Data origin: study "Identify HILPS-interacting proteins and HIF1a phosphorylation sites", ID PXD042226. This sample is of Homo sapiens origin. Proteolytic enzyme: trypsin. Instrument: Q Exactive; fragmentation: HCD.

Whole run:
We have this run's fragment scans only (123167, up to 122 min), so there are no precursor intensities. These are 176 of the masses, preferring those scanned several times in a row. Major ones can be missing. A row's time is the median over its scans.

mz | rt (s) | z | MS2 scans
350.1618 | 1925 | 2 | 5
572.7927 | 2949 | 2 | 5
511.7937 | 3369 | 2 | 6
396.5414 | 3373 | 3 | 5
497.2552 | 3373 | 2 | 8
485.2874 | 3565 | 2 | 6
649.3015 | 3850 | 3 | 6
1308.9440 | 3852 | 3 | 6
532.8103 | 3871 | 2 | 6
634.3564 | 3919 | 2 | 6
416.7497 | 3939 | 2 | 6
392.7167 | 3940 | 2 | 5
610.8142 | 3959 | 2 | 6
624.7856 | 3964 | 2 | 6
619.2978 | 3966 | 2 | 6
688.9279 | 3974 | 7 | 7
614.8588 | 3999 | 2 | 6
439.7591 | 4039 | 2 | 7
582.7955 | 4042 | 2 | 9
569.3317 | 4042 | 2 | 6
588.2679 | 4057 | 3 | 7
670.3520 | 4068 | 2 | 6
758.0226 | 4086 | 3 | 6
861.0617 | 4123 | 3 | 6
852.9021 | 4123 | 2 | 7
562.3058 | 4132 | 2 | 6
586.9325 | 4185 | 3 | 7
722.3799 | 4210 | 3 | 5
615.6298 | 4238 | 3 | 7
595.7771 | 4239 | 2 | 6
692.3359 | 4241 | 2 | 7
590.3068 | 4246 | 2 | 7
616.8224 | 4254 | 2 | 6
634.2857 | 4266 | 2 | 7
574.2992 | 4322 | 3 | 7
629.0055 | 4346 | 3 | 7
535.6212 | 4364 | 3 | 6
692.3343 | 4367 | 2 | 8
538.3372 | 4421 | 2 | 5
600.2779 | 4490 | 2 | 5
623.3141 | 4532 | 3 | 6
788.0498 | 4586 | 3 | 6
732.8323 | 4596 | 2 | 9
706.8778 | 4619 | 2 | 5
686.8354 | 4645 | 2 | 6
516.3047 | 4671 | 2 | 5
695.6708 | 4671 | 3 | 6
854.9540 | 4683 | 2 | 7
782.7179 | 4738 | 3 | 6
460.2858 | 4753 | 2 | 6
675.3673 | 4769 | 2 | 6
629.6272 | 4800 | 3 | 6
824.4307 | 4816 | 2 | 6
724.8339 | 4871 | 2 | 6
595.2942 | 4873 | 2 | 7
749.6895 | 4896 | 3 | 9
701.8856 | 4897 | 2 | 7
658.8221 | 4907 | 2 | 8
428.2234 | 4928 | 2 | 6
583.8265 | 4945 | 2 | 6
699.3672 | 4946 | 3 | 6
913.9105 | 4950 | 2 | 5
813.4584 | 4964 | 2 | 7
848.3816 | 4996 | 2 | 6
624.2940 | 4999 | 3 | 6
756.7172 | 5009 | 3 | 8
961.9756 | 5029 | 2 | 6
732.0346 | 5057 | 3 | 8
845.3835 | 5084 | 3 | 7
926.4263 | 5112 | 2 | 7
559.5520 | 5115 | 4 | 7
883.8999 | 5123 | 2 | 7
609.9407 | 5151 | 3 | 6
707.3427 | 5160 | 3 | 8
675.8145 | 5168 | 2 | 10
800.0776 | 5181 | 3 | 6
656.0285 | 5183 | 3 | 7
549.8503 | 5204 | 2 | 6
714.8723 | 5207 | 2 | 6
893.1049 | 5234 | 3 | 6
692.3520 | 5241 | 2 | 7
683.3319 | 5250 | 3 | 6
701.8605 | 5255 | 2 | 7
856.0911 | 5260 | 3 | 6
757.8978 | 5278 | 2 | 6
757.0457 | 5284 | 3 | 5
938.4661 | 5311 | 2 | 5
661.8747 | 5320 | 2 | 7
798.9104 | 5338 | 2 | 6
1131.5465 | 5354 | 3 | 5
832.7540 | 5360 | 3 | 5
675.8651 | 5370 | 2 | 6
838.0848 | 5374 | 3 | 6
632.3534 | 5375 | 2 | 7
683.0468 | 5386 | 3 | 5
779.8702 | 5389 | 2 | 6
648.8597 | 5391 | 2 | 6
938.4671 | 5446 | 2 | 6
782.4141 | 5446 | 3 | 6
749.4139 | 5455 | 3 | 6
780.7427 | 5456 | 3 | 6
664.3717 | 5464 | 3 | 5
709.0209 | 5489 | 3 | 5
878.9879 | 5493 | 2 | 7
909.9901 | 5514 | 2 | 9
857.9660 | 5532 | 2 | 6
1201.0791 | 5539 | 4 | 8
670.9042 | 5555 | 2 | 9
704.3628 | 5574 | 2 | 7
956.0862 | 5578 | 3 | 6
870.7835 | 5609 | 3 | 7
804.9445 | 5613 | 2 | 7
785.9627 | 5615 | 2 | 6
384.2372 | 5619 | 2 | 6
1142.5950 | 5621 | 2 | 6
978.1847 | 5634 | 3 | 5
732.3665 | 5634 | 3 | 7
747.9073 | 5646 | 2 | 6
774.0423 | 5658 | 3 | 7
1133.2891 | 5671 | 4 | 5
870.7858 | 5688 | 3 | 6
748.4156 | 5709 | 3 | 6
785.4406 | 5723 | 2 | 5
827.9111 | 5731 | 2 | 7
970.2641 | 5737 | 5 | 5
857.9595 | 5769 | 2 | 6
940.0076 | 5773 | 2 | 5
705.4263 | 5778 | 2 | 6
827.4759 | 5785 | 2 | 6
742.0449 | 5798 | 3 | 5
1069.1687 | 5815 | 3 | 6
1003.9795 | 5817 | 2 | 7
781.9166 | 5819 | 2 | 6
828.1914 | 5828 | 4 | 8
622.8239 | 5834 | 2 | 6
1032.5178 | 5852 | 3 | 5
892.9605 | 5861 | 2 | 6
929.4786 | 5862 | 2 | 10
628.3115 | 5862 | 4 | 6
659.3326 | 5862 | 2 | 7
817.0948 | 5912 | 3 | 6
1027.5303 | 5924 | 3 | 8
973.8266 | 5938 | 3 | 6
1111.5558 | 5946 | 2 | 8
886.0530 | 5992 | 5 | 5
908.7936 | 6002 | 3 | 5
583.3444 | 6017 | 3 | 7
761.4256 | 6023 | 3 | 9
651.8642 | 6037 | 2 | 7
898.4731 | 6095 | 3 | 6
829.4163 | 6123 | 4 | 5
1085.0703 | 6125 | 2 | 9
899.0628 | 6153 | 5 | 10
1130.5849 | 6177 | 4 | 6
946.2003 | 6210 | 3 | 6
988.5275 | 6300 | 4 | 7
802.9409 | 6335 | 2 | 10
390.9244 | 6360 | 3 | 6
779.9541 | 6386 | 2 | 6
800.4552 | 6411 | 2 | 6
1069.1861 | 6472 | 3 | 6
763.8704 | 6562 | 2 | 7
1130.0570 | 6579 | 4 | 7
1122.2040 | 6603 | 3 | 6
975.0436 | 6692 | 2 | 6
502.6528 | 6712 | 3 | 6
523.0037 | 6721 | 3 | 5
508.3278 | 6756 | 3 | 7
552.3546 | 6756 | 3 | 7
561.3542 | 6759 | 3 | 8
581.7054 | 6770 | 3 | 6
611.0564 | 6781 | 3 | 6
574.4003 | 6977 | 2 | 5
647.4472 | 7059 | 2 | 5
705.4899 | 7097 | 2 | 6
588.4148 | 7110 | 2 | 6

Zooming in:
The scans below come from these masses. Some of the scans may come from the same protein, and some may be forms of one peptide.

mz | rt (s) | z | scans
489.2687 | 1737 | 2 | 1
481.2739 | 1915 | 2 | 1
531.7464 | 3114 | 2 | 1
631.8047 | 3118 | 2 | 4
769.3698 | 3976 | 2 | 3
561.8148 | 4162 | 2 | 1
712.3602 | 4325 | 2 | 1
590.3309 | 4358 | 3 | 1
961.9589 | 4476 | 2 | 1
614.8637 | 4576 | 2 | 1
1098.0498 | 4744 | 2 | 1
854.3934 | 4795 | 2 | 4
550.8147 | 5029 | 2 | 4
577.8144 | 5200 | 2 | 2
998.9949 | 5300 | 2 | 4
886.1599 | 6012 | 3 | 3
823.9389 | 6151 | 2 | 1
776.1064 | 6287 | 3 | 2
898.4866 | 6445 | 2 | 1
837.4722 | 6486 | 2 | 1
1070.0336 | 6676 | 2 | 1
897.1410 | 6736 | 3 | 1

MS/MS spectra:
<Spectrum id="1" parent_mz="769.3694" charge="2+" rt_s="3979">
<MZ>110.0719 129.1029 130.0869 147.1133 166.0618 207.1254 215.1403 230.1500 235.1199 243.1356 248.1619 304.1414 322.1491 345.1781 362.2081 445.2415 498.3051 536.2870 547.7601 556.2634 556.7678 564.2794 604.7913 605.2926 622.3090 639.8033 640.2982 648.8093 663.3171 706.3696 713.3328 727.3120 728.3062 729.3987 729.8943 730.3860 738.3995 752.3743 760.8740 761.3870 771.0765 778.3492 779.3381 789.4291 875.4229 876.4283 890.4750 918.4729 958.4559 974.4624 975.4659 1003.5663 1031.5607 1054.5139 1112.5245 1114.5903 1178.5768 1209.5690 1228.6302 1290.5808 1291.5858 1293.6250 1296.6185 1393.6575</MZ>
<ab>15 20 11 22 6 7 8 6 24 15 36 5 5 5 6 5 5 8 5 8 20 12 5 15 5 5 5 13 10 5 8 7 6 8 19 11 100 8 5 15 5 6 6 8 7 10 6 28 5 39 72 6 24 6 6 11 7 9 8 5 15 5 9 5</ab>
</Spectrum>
Identified fragments:
- imm. H, 110.0719
- y1-H2O, 129.1029
- y1-NH3, 130.0869
- y1, 147.1133
- a2, 215.1403
- y2-H2O, 230.1500
- b2, 243.1356
- y2, 248.1619
- y3-H2O, 345.1781
- a5, 536.2870
- y9 2+, 556.2634
- b5, 564.2794
- y10 2+, 604.7913
- y5, 663.3171
- int. PVDWND, 727.3120
- b8, 875.4229
- y8, 974.4624
- b11, 1290.5808
Leading candidate: IESPHPVDWNDTK
How sure: confident, 99%

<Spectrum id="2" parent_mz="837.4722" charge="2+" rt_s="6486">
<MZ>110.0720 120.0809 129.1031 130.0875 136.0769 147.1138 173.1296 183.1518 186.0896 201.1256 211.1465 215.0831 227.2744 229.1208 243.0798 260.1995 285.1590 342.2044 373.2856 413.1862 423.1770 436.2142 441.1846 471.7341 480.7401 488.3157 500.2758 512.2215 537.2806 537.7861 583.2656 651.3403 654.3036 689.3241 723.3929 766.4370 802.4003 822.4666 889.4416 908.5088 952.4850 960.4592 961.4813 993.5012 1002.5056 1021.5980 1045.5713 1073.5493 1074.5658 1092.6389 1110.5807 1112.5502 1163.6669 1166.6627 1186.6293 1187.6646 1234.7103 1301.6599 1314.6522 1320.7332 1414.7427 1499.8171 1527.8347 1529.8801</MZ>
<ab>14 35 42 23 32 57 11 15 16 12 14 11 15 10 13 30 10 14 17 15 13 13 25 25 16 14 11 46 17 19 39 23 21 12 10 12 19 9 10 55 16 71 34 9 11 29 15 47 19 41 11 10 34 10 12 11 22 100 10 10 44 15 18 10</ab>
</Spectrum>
Identified fragments:
- y1-H2O, 129.1031
- y1-NH3, 130.0875
- y1, 147.1138
- y2, 260.1995
- int. IID, 342.2044
- y3, 373.2856
- b8-H2O 2+, 436.2142
- b9-H2O 2+, 471.7341
- b9 2+, 480.7401
- y4, 488.3157
- b10 2+, 537.2806
- b10 2+ 13C, 537.7861
- b12 2+, 651.3403
- b6, 689.3241
- b7, 802.4003
- b8, 889.4416
- b9, 960.4592
- b10, 1073.5493
- b11, 1186.6293
- b12, 1301.6599
- b13, 1414.7427
- b14, 1527.8347
Leading candidate: SRDC(cam)AVLSAIIDLIK
How sure: confident, 99%

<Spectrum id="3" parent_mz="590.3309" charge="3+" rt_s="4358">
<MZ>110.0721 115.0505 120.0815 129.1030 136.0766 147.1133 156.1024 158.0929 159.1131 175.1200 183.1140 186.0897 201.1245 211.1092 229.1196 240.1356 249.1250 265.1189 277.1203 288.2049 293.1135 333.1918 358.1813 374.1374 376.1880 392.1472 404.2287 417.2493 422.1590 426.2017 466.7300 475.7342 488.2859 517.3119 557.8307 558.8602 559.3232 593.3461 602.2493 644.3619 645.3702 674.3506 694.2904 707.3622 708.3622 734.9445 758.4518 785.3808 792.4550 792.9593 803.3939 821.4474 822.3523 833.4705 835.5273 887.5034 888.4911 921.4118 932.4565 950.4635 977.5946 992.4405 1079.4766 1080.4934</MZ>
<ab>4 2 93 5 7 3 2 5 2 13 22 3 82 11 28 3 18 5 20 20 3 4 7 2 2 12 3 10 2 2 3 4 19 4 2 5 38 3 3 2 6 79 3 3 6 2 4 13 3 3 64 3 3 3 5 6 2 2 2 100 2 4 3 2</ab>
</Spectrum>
Identified fragments:
- imm. H, 110.0721
- a2, 158.0929
- y1, 175.1200
- b2, 186.0897
- y2, 288.2049
- y10 2+, 557.8307
- y11 2+, 593.3461
- y14 2+, 734.9445
- y15 2+, 792.4550
- y15 2+ 13C, 792.9593
- y7, 835.5273
- y9, 977.5946
Leading candidate: NADGLIAHAAPKPPQLR
How sure: fairly confident, 90%
Likely also present: YEELQITAGR, 2+, precursor 590.30. Ions: b2 293.1135, y4 404.2287, b3 422.1590, y5 517.3119, y6 645.3702, y7 758.4518, y8 887.5034

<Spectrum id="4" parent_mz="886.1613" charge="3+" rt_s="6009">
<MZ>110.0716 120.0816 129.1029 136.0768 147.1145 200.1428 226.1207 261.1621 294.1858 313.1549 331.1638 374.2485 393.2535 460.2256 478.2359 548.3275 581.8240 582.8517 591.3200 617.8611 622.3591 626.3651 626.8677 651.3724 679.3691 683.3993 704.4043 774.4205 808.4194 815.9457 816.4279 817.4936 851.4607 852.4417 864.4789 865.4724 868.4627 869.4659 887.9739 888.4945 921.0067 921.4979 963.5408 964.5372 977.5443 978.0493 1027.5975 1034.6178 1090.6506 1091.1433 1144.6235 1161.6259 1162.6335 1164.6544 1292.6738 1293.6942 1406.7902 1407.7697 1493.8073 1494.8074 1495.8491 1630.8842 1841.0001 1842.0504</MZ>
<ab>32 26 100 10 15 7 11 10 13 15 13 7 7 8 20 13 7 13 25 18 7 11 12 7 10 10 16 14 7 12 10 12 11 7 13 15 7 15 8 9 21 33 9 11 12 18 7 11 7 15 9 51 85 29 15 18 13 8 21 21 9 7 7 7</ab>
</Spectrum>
Identified fragments:
- imm. H, 110.0716
- imm. F, 120.0816
- y1-H2O, 129.1029
- y1, 147.1145
- y4 2+, 261.1621
- y2, 294.1858
- b3-H2O, 313.1549
- b3, 331.1638
- int. FLI, 374.2485
- y3, 393.2535
- b4-H2O, 460.2256
- b4, 478.2359
- int. PLHSL, 548.3275
- b10 2+, 582.8517
- b5, 591.3200
- b11-NH3 2+, 617.8611
- y5, 622.3591
- b11 2+, 626.3651
- b11 2+ 13C, 626.8677
- int. PLHSLM, 679.3691
- b6, 704.4043
- b7, 817.4936
- y7, 864.4789
- b16-NH3 2+, 888.4945
- y8, 963.5408
- y10-NH3, 1144.6235
- y10, 1161.6259
- y11, 1292.6738
- b13, 1495.8491
Leading candidate: SDKFLIIPLHSLMPTVNQTQVFK
How sure: confident, 99%

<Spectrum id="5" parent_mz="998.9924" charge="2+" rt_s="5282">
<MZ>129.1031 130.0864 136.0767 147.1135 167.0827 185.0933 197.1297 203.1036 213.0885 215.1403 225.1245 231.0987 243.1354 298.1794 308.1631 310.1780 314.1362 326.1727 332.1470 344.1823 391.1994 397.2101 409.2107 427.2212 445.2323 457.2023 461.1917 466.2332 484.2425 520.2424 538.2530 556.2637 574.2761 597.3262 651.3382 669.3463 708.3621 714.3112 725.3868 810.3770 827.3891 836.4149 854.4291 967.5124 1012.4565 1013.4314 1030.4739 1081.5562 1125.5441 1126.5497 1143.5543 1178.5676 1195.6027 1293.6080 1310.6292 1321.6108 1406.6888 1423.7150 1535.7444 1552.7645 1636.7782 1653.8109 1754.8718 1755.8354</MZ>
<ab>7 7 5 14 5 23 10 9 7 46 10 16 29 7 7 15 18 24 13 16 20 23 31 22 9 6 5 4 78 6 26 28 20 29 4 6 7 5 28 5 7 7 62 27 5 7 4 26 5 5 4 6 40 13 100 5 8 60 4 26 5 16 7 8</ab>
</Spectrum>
Identified fragments:
- y1-H2O, 129.1031
- y1-NH3, 130.0864
- imm. Y, 136.0767
- y1, 147.1135
- int. TT-H2O, 185.0933
- int. TT, 203.1036
- int. TE-H2O, 213.0885
- a2, 215.1403
- b2-H2O, 225.1245
- int. TE, 231.0987
- b2, 243.1354
- y2, 310.1780
- int. TTE-H2O, 314.1362
- b3-H2O, 326.1727
- int. TTE, 332.1470
- b3, 344.1823
- y3, 397.2101
- b4-H2O, 427.2212
- b4, 445.2323
- y4-H2O, 466.2332
- y4, 484.2425
- b5-H2O, 556.2637
- b5, 574.2761
- y5, 597.3262
- b6-H2O, 669.3463
- y6-NH3, 708.3621
- y6, 725.3868
- y7-H2O, 836.4149
- y7, 854.4291
- y8, 967.5124
- b9-H2O, 1012.4565
- b9, 1030.4739
- y9, 1081.5562
- b10-H2O, 1125.5441
- b10-H2O 13C, 1126.5497
- b10, 1143.5543
- y10-NH3, 1178.5676
- y10, 1195.6027
- y11-NH3, 1293.6080
- y11, 1310.6292
- y12-NH3, 1406.6888
- y12, 1423.7150
- y13, 1552.7645
- y14-NH3, 1636.7782
- y14, 1653.8109
Leading candidate: ELTTEIDNNIEQISSYK
How sure: confident, 99%

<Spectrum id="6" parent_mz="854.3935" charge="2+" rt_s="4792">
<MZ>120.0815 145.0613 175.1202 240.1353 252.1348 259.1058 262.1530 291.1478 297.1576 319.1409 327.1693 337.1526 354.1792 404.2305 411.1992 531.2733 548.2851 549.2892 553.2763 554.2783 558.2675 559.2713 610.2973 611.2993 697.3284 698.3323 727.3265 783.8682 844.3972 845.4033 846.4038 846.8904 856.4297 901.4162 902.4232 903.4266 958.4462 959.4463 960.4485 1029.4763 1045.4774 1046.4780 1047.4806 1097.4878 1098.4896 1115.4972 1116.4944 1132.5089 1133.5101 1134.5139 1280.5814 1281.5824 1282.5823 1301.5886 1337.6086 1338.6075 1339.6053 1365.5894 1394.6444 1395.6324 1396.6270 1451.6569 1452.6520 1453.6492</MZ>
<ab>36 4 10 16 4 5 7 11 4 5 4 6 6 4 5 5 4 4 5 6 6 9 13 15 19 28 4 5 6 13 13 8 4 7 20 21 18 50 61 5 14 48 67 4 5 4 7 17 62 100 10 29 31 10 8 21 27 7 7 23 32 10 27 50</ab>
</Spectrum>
Identified fragments:
- imm. F, 120.0815
- b2, 145.0613
- y1, 175.1202
- b3-H2O, 240.1353
- y2, 262.1530
- b4-H2O, 297.1576
- b5-H2O, 354.1792
- b6-H2O, 411.1992
- y5, 553.2763
- b7-H2O, 558.2675
- y6, 610.2973
- y7, 697.3284
- y8, 844.3972
- y9, 901.4162
- y10, 958.4462
- y11, 1045.4774
- b13, 1098.4896
- y12, 1132.5089
Leading candidate: GSLGGGFSSGGFSGGSFSR
How sure: confident, 99%

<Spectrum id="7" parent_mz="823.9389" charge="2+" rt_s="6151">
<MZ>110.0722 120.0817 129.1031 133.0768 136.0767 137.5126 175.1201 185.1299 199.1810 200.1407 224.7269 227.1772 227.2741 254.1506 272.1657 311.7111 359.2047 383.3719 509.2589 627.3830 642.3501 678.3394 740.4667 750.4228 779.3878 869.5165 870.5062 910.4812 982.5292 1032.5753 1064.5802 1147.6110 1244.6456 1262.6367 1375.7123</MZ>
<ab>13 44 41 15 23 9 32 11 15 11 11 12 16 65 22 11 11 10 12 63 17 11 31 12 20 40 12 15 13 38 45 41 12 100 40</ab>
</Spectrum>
Identified fragments:
- imm. Y, 136.0767
- y1, 175.1201
- int. LL-CO, 199.1810
- int. LL, 227.1772
- b3-H2O, 254.1506
- b3, 272.1657
- y5, 627.3830
- y6, 740.4667
- y7, 869.5165
- y8, 1032.5753
- y9, 1147.6110
- y10-H2O, 1244.6456
- y10, 1262.6367
- y11, 1375.7123
Leading candidate: ASLLDDYQ(deam)LPEILR
How sure: confident, 99%

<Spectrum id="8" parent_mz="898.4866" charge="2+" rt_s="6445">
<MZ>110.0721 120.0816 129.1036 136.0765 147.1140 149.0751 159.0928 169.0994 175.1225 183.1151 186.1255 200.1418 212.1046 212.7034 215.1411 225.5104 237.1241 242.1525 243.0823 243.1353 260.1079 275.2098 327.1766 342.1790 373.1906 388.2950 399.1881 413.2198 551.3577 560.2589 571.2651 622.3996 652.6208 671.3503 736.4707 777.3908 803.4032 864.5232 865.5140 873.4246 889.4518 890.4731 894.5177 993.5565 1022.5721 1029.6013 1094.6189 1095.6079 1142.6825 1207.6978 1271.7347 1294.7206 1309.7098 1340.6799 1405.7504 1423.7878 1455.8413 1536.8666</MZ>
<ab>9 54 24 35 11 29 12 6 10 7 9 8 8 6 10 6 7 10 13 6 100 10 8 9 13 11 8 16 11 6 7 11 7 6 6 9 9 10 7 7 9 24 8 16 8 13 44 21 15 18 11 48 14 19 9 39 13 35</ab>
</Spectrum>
Identified fragments:
- y1-H2O, 129.1036
- imm. Y, 136.0765
- y1, 147.1140
- int. LT, 215.1411
- int. QI, 242.1525
- b2-NH3, 243.0823
- int. IE, 243.1353
- b2, 260.1079
- y2, 275.2098
- b3, 373.1906
- y3, 388.2950
- y4, 551.3577
- b5-H2O, 571.2651
- y5, 622.3996
- b7, 803.4032
- y7, 864.5232
- y8, 993.5565
- y9, 1094.6189
- y10, 1207.6978
- y11, 1294.7206
- y12-H2O, 1405.7504
- y12, 1423.7878
- y13, 1536.8666
Leading candidate: MQIESLTEELAYLKK
How sure: confident, 99%

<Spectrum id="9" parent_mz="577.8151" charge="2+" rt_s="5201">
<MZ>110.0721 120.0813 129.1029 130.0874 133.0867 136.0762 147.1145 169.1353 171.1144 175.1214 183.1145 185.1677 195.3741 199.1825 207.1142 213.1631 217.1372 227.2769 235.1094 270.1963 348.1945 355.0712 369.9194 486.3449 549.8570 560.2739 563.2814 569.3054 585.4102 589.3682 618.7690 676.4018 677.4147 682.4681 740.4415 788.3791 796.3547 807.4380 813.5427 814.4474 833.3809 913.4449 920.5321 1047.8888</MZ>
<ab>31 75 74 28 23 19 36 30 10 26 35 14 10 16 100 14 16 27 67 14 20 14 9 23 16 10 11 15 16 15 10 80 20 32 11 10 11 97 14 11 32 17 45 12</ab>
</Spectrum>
Identified fragments:
- imm. F, 120.0813
- y1, 175.1214
- a2, 207.1142
- b2, 235.1094
- y2-H2O, 270.1963
- b3, 348.1945
- prec-NH3 2+, 569.3054
- y5, 589.3682
- y6, 676.4018
- y7, 807.4380
- y8, 920.5321
Leading candidate: SFIMSSTLIR
How sure: leaning, 80%

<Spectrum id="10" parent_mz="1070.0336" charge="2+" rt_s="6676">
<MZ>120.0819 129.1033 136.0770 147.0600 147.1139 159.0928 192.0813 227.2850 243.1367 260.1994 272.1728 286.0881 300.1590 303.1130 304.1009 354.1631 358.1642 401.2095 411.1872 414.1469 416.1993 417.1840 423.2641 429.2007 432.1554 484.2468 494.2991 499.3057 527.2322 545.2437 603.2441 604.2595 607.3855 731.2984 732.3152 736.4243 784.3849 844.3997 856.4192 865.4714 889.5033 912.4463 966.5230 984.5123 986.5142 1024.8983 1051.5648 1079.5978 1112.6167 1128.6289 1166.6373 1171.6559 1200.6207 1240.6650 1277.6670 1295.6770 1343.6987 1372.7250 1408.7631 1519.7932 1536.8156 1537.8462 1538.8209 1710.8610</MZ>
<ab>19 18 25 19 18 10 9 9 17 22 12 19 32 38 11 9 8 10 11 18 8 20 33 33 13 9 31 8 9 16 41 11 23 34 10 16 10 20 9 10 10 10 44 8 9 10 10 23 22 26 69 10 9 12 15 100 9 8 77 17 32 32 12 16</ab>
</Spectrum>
Identified fragments: no ion series assigned
Leading candidate: unidentified

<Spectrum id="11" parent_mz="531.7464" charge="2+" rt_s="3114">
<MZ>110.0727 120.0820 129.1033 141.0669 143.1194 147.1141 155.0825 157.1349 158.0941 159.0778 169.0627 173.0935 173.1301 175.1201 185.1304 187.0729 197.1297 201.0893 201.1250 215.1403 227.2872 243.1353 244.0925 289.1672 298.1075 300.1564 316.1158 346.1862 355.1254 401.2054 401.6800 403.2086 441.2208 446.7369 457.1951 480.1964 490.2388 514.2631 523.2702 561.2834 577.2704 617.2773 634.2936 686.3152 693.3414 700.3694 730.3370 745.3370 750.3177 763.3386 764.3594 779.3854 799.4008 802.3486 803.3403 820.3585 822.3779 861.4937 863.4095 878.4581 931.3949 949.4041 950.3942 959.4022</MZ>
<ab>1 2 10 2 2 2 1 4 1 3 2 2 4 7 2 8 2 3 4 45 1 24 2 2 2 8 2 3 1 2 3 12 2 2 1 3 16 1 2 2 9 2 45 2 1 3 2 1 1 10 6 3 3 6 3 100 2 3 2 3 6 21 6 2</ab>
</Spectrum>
Identified fragments:
- y1-NH3, 158.0941
- int. EG-CO, 159.0778
- int. EG-H2O, 169.0627
- y1, 175.1201
- int. EG, 187.0729
- a2, 215.1403
- b2, 243.1353
- int. GEG, 244.0925
- y3, 289.1672
- int. EGE-H2O, 298.1075
- b3, 300.1564
- int. EGE, 316.1158
- y4, 346.1862
- y10-H2O 2+, 401.6800
- y5, 403.2086
- y6, 490.2388
- y7, 577.2704
- y8, 634.2936
- y9, 763.3386
- y10-H2O, 802.3486
- y10-NH3, 803.3403
- y10, 820.3585
- y11-H2O, 931.3949
- y11, 949.4041
Leading candidate: LEGEGSSGGGGR
How sure: confident, 99%

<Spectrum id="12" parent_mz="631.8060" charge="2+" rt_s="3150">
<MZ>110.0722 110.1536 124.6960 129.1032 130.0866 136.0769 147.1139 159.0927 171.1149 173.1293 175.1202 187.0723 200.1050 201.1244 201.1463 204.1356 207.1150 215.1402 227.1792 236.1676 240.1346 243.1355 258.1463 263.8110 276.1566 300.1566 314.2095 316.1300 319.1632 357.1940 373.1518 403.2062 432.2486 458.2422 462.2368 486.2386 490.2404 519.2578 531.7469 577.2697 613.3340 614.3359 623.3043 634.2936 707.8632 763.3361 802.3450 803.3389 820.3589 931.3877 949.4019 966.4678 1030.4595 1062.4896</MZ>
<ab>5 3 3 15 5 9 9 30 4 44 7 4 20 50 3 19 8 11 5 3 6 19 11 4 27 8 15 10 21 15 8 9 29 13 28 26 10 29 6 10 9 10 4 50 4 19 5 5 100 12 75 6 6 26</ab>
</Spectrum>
Against scan 11, this peptide measures about 200.12 Da heavier. Shared peaks include scan 11's y1, y5, y6, y7, y8, y9, y10 and y11.
Identified fragments:
- a2, 173.1293
- y1, 175.1202
- int. EG, 187.0723
- b2, 201.1244
- int. LE-CO, 215.1402
- int. LE, 243.1355
- int. LEG, 300.1566
- b3, 314.2095
- y5, 403.2062
- y6, 490.2404
- y12 2+, 531.7469
- y7, 577.2697
- y8, 634.2936
- y9, 763.3361
- y10-H2O, 802.3450
- y10-NH3, 803.3389
- y10, 820.3589
- y11-H2O, 931.3877
- y11, 949.4019
- y12, 1062.4896
Leading candidate: SLLEGEGSSGGGGR
How sure: confident, 99%

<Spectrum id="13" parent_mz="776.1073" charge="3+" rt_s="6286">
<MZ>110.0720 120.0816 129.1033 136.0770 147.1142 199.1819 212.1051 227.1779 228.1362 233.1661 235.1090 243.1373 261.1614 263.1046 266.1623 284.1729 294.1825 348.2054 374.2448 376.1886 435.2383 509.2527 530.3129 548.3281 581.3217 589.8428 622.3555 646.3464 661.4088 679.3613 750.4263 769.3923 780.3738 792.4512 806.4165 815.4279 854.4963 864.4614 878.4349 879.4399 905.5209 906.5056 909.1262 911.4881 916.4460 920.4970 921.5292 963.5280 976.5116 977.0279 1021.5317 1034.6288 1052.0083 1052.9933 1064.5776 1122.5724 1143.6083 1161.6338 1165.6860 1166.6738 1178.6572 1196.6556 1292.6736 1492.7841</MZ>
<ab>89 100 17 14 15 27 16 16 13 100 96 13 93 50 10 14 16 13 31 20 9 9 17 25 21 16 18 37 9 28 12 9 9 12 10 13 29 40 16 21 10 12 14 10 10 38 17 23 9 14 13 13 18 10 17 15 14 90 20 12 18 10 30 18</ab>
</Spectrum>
Compared with scan 4, this peptide measures about 330.16 Da lighter. Shared peaks include that scan's y1, y2, y5, y7, y8, y10 and y11. Shifted by that mass: that scan's b5 to 261.1614 (b2 here), b6 to 374.2448 (b3 here), b13 to 1165.6860 (b10 here).
Identified fragments:
- imm. H, 110.0720
- imm. F, 120.0816
- y1-H2O, 129.1033
- y1, 147.1142
- int. LI-CO, 199.1819
- int. LI, 227.1779
- int. QV, 228.1362
- a2, 233.1661
- b2, 261.1614
- y2, 294.1825
- int. PLH, 348.2054
- b3, 374.2448
- int. PLHS, 435.2383
- y10 2+, 581.3217
- y5, 622.3555
- int. PLHSLM, 679.3613
- y6, 750.4263
- y14-H2O 2+, 806.4165
- y14 2+, 815.4279
- y7, 864.4614
- y16-H2O 2+, 911.4881
- y16 2+, 920.4970
- y8, 963.5280
- y17 2+, 977.0279
- y9, 1064.5776
- y10-H2O, 1143.6083
- y10, 1161.6338
- b10, 1165.6860
- y11, 1292.6736
- y13, 1492.7841
Leading candidate: FLIIPLHSLMPTVNQTQVFK
How sure: confident, 99%

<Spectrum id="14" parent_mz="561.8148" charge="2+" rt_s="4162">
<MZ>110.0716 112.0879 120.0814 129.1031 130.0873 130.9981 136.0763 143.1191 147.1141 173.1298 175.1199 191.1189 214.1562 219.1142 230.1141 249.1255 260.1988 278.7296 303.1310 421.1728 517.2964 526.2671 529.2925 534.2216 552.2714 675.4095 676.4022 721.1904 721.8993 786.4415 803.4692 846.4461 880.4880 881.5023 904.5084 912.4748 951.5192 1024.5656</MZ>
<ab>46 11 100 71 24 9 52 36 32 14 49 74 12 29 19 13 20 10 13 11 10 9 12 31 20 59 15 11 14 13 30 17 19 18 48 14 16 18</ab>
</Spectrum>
Identified fragments:
- imm. F, 120.0814
- y1-H2O, 129.1031
- y1-NH3, 130.0873
- y1, 147.1141
- a2, 191.1189
- b2, 219.1142
- int. TQ, 230.1141
- int. FT, 249.1255
- y2, 260.1988
- int. STN, 303.1310
- y9-H2O 2+, 517.2964
- y6, 675.4095
- y7-NH3, 786.4415
- y7, 803.4692
Leading candidate: AFTQSTNLIK
How sure: fairly confident, 95%

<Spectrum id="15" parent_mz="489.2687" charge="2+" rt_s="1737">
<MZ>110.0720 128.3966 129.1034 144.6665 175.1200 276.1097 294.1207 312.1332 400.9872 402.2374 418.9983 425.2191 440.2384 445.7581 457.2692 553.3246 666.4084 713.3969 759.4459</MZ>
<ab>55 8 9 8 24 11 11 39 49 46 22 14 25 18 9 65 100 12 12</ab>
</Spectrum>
Identified fragments:
- imm. H, 110.0720
- y1, 175.1200
- b3-H2O, 294.1207
- b3, 312.1332
- y6 2+, 402.2374
- b4, 425.2191
- y3, 440.2384
- y7 2+, 445.7581
- y4, 553.3246
- y5, 666.4084
Leading candidate: SSHLIQHR
How sure: confident, 99%

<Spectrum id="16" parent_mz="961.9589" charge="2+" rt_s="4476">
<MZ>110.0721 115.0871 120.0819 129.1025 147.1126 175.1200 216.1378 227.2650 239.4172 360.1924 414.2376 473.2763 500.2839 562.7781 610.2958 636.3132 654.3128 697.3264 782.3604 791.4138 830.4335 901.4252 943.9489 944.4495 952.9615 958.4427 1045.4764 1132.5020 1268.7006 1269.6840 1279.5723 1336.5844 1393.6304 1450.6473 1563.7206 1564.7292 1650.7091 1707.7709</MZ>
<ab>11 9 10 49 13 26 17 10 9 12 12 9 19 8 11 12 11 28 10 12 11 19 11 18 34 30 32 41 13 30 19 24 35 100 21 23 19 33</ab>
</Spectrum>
Relative to scan 6, this peptide measures about 215.13 Da heavier. Shared peaks include scan 6's y1, y6, y7, y9, y10, y11 and y12. Moved by the same mass: scan 6's b2 to 360.1924 (b4 here).
Identified fragments:
- imm. F, 120.0819
- y1, 175.1200
- b2, 216.1378
- b4, 360.1924
- b5, 473.2763
- y6, 610.2958
- y7, 697.3264
- y17 2+, 782.3604
- b9, 791.4138
- y9, 901.4252
- prec-H2O 2+, 952.9615
- y10, 958.4427
- y11, 1045.4764
- y12, 1132.5020
- y13, 1279.5723
- y14, 1336.5844
- y15, 1393.6304
- y16, 1450.6473
- y17, 1563.7206
- y17 13C, 1564.7292
- y19, 1707.7709
Leading candidate: SKGSLGGGFSSGGFSGGSFSR
How sure: confident, 99%

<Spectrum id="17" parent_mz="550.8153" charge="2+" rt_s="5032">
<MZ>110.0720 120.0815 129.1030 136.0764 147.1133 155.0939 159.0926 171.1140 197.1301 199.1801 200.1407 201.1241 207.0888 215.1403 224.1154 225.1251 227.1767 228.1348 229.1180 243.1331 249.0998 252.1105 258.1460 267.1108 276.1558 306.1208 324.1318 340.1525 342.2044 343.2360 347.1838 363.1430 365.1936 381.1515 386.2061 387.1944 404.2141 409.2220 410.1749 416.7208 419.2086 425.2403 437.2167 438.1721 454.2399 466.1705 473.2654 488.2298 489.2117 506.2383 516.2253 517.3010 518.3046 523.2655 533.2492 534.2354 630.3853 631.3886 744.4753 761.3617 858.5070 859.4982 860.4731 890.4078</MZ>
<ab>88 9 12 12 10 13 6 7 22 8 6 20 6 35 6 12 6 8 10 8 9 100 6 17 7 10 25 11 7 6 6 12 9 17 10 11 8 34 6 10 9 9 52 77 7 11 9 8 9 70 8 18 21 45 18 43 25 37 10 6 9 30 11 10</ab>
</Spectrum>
Identified fragments:
- y1-H2O, 129.1030
- y1, 147.1133
- a2, 215.1403
- b2-H2O, 225.1251
- b2, 243.1331
- y2-H2O, 258.1460
- y2, 276.1558
- b3-H2O, 340.1525
- y3-H2O, 386.2061
- y3-NH3, 387.1944
- y3, 404.2141
- y4, 517.3010
- y5, 630.3853
- y7, 858.5070
Leading candidate: ELDILLQEK
How sure: fairly confident, 90%

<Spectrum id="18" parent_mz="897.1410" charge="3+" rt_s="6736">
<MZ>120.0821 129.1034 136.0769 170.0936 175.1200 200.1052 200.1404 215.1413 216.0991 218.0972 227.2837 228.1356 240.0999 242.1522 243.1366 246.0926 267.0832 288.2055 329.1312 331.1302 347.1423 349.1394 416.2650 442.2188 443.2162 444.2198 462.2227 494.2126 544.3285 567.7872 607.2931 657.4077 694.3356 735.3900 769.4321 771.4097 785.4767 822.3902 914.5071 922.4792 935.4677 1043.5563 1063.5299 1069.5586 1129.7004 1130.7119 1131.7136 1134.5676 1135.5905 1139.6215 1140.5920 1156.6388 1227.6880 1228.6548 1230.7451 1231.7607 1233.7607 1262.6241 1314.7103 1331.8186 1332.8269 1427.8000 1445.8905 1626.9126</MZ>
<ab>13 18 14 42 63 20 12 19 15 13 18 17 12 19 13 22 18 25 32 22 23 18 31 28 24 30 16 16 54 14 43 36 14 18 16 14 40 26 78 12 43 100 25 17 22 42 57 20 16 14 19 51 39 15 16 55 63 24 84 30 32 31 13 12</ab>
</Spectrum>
Identified fragments:
- imm. Y, 136.0769
- y1, 175.1200
- int. QA, 200.1052
- int. VQ-CO, 200.1404
- int. LE-CO, 215.1413
- int. SQ, 216.0991
- int. VQ, 228.1356
- int. QL, 242.1522
- int. LE, 243.1366
- b2, 267.0832
- y2, 288.2055
- y3, 416.2650
- int. ALEE, 443.2162
- b4, 494.2126
- y4, 544.3285
- b5, 607.2931
- y5, 657.4077
- b6, 694.3356
- y13-H2O 2+, 769.4321
- y6, 785.4767
- b7, 822.3902
- y7, 914.5071
- b8, 935.4677
- y8, 1043.5563
- b9, 1063.5299
- b10, 1134.5676
- y9-NH3, 1139.6215
- y9, 1156.6388
- y10, 1227.6880
- b11, 1262.6241
- y11, 1314.7103
- y12, 1427.8000
- y14, 1626.9126
Leading candidate: YCVQLSQIQAQISALEEQLQQIR
How sure: confident, 99%

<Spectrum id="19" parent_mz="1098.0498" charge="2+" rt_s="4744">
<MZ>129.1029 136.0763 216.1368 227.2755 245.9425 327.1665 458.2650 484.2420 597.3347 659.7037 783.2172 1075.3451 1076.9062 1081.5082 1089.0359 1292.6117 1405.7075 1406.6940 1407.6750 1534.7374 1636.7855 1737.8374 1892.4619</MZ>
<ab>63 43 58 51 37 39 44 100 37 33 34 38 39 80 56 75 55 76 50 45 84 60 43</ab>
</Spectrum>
Identified fragments:
- y1-H2O, 129.1029
- imm. Y, 136.0763
- b2, 216.1368
- b3-H2O, 327.1665
- b4, 458.2650
- y4, 484.2420
- y5, 597.3347
- prec-H2O 2+, 1089.0359
- y12, 1406.6940
- y14, 1636.7855
- y15, 1737.8374
Leading candidate: SKELTTEIDNN(-nh3)IEQISSYK
How sure: doubtful, 15%
Close rivals: SKELTTEIDN(-nh3)NIEQISSYK - doubtful, 15%; SKELTTEIDNNIEQ(-nh3)ISSYK - doubtful, 10%

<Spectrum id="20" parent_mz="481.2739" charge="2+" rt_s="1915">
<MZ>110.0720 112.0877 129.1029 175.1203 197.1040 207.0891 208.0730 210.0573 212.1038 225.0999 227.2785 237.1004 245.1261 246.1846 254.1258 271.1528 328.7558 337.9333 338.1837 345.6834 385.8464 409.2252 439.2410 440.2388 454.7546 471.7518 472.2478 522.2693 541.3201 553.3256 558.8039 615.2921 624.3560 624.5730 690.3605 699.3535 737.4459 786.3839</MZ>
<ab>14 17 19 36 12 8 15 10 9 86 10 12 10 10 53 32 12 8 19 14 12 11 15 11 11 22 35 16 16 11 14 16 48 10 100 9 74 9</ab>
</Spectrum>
Identified fragments:
- imm. H, 110.0720
- imm. R-NH3, 112.0877
- y1, 175.1203
- a2, 197.1040
- b2-H2O, 207.0891
- b2, 225.0999
- b3, 338.1837
- b4, 409.2252
- y3, 440.2388
- y4, 553.3256
- y5, 624.3560
- y6, 737.4459
Leading candidate: SHLAIHQR
How sure: confident, 99%

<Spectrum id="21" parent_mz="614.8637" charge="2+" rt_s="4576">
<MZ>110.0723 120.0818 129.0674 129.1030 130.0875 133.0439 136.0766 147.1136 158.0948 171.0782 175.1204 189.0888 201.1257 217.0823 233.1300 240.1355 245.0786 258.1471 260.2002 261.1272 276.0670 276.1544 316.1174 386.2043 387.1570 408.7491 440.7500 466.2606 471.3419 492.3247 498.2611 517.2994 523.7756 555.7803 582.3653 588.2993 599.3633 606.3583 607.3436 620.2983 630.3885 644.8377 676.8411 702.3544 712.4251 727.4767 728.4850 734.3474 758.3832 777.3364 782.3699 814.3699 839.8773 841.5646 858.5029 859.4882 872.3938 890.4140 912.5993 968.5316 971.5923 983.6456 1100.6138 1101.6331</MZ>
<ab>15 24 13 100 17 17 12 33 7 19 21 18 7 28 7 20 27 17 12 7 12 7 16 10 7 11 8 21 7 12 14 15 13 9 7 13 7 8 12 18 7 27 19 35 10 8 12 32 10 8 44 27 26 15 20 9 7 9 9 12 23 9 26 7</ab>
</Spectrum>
Relative to scan 17, the neutral mass is about 128.10 Da heavier. Recurring here: scan 17's y1, y2, y4, y5 and y7.
Identified fragments:
- y1-H2O, 129.1030
- y1-NH3, 130.0875
- y1, 147.1136
- b2-H2O, 240.1355
- b2, 258.1471
- y2, 276.1544
- y3-H2O, 386.2043
- y4, 517.2994
- prec-NH3 2+, 606.3583
- y5, 630.3885
- b6, 712.4251
- y7, 858.5029
- y8, 971.5923
- y9, 1100.6138
Leading candidate: KELDILLQEK
How sure: confident, 99%

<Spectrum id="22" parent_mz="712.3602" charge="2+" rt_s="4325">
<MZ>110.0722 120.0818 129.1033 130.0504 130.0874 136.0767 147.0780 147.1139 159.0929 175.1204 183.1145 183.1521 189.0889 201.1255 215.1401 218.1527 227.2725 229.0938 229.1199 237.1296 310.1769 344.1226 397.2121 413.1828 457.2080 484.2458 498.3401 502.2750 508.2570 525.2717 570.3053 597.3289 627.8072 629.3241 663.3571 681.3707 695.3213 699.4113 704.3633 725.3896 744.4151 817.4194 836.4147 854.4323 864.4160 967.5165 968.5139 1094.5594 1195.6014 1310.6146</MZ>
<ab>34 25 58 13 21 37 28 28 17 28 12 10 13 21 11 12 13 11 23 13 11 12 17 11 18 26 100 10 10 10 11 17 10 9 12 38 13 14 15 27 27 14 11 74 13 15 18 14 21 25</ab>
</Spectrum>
Compared with scan 5, the neutral mass is about 573.26 Da lighter. Shared peaks include that scan's y2, y3, y4, y5, y6, y7, y8 and y10. Moved by the same mass: that scan's b9 to 457.2080 (b4 here).
Identified fragments:
- y1-H2O, 129.1033
- y1-NH3, 130.0874
- imm. Y, 136.0767
- y1, 147.1139
- a2, 201.1255
- b2, 229.1199
- y2, 310.1769
- int. DNN, 344.1226
- y3, 397.2121
- b4, 457.2080
- y4, 484.2458
- y5, 597.3289
- y6, 725.3896
- y7-H2O, 836.4147
- y7, 854.4323
- y8, 967.5165
- y10, 1195.6014
Leading candidate: IDNNIEQISSYK
How sure: confident, 99%

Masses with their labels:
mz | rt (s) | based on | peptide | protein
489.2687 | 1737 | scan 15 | SSHLIQHR | ZNF629
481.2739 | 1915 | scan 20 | SHLAIHQR | ZNF316
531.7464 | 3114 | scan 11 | LEGEGSSGGGGR | KRT10 (or a close relative), a contaminant
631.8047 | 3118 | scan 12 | SLLEGEGSSGGGGR | KRT10 (or a close relative), a contaminant
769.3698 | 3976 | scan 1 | IESPHPVDWNDTK | DHX36
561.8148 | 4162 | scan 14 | AFTQSTNLIK | ZNF629
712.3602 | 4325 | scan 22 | IDNNIEQISSYK | KRT10 (or a close relative), a contaminant
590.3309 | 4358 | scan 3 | NADGLIAHAAPKPPQLR | ZNF629
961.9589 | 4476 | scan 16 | SKGSLGGGFSSGGFSGGSFSR | KRT10 (or a close relative), a contaminant
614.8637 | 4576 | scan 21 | KELDILLQEK | DHX36
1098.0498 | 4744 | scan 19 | SKELTTEIDNN(-nh3)IEQISSYK (only a guess) | KRT10 (or a close relative), a contaminant, if the peptide is right
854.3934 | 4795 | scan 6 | GSLGGGFSSGGFSGGSFSR | KRT10 (or a close relative), a contaminant
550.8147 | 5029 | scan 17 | ELDILLQEK | DHX36
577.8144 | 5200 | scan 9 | SFIMSSTLIR (uncertain) | ZNF629, if the peptide is right
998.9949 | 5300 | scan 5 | ELTTEIDNNIEQISSYK | KRT10 (or a close relative), a contaminant
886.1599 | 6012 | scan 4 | SDKFLIIPLHSLMPTVNQTQVFK | DHX36
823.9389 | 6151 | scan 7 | ASLLDDYQ(deam)LPEILR | DHX36
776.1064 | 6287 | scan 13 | FLIIPLHSLMPTVNQTQVFK | DHX36
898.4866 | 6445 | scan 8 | MQIESLTEELAYLKK | KRT10 (or a close relative), a contaminant
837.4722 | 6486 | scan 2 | SRDC(cam)AVLSAIIDLIK | DHX36
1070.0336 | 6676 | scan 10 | no label | -
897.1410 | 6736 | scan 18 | YCVQLSQIQAQISALEEQLQQIR | KRT10 (or a close relative), a contaminant

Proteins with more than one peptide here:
- Scans 1, 2, 4, 7, 13, 17 and 21: 7 peptides of ATP-dependent DNA/RNA helicase DHX36 (DHX36, Q9H2U1). These scans cover residues 516-538, 620-633 and 951-988 of its 1008 residues.
- Scans 3, 14 and 15: 3 peptides of Zinc finger protein 629 (ZNF629, Q9UEG4). These scans cover residues 242-251, 470-477 and 599-615 of its 869 residues. Scan 9 may belong here too.
- Scans 5, 6, 8, 11, 12, 16, 18 and 22: 8 peptides of Keratin, type I cytoskeletal 10 (KRT10, P13645), a common contaminant. These scans cover residues 39-59, 271-285, 346-362, 400-422 and 451-464 of its 584 residues. Scan 19 may belong here too.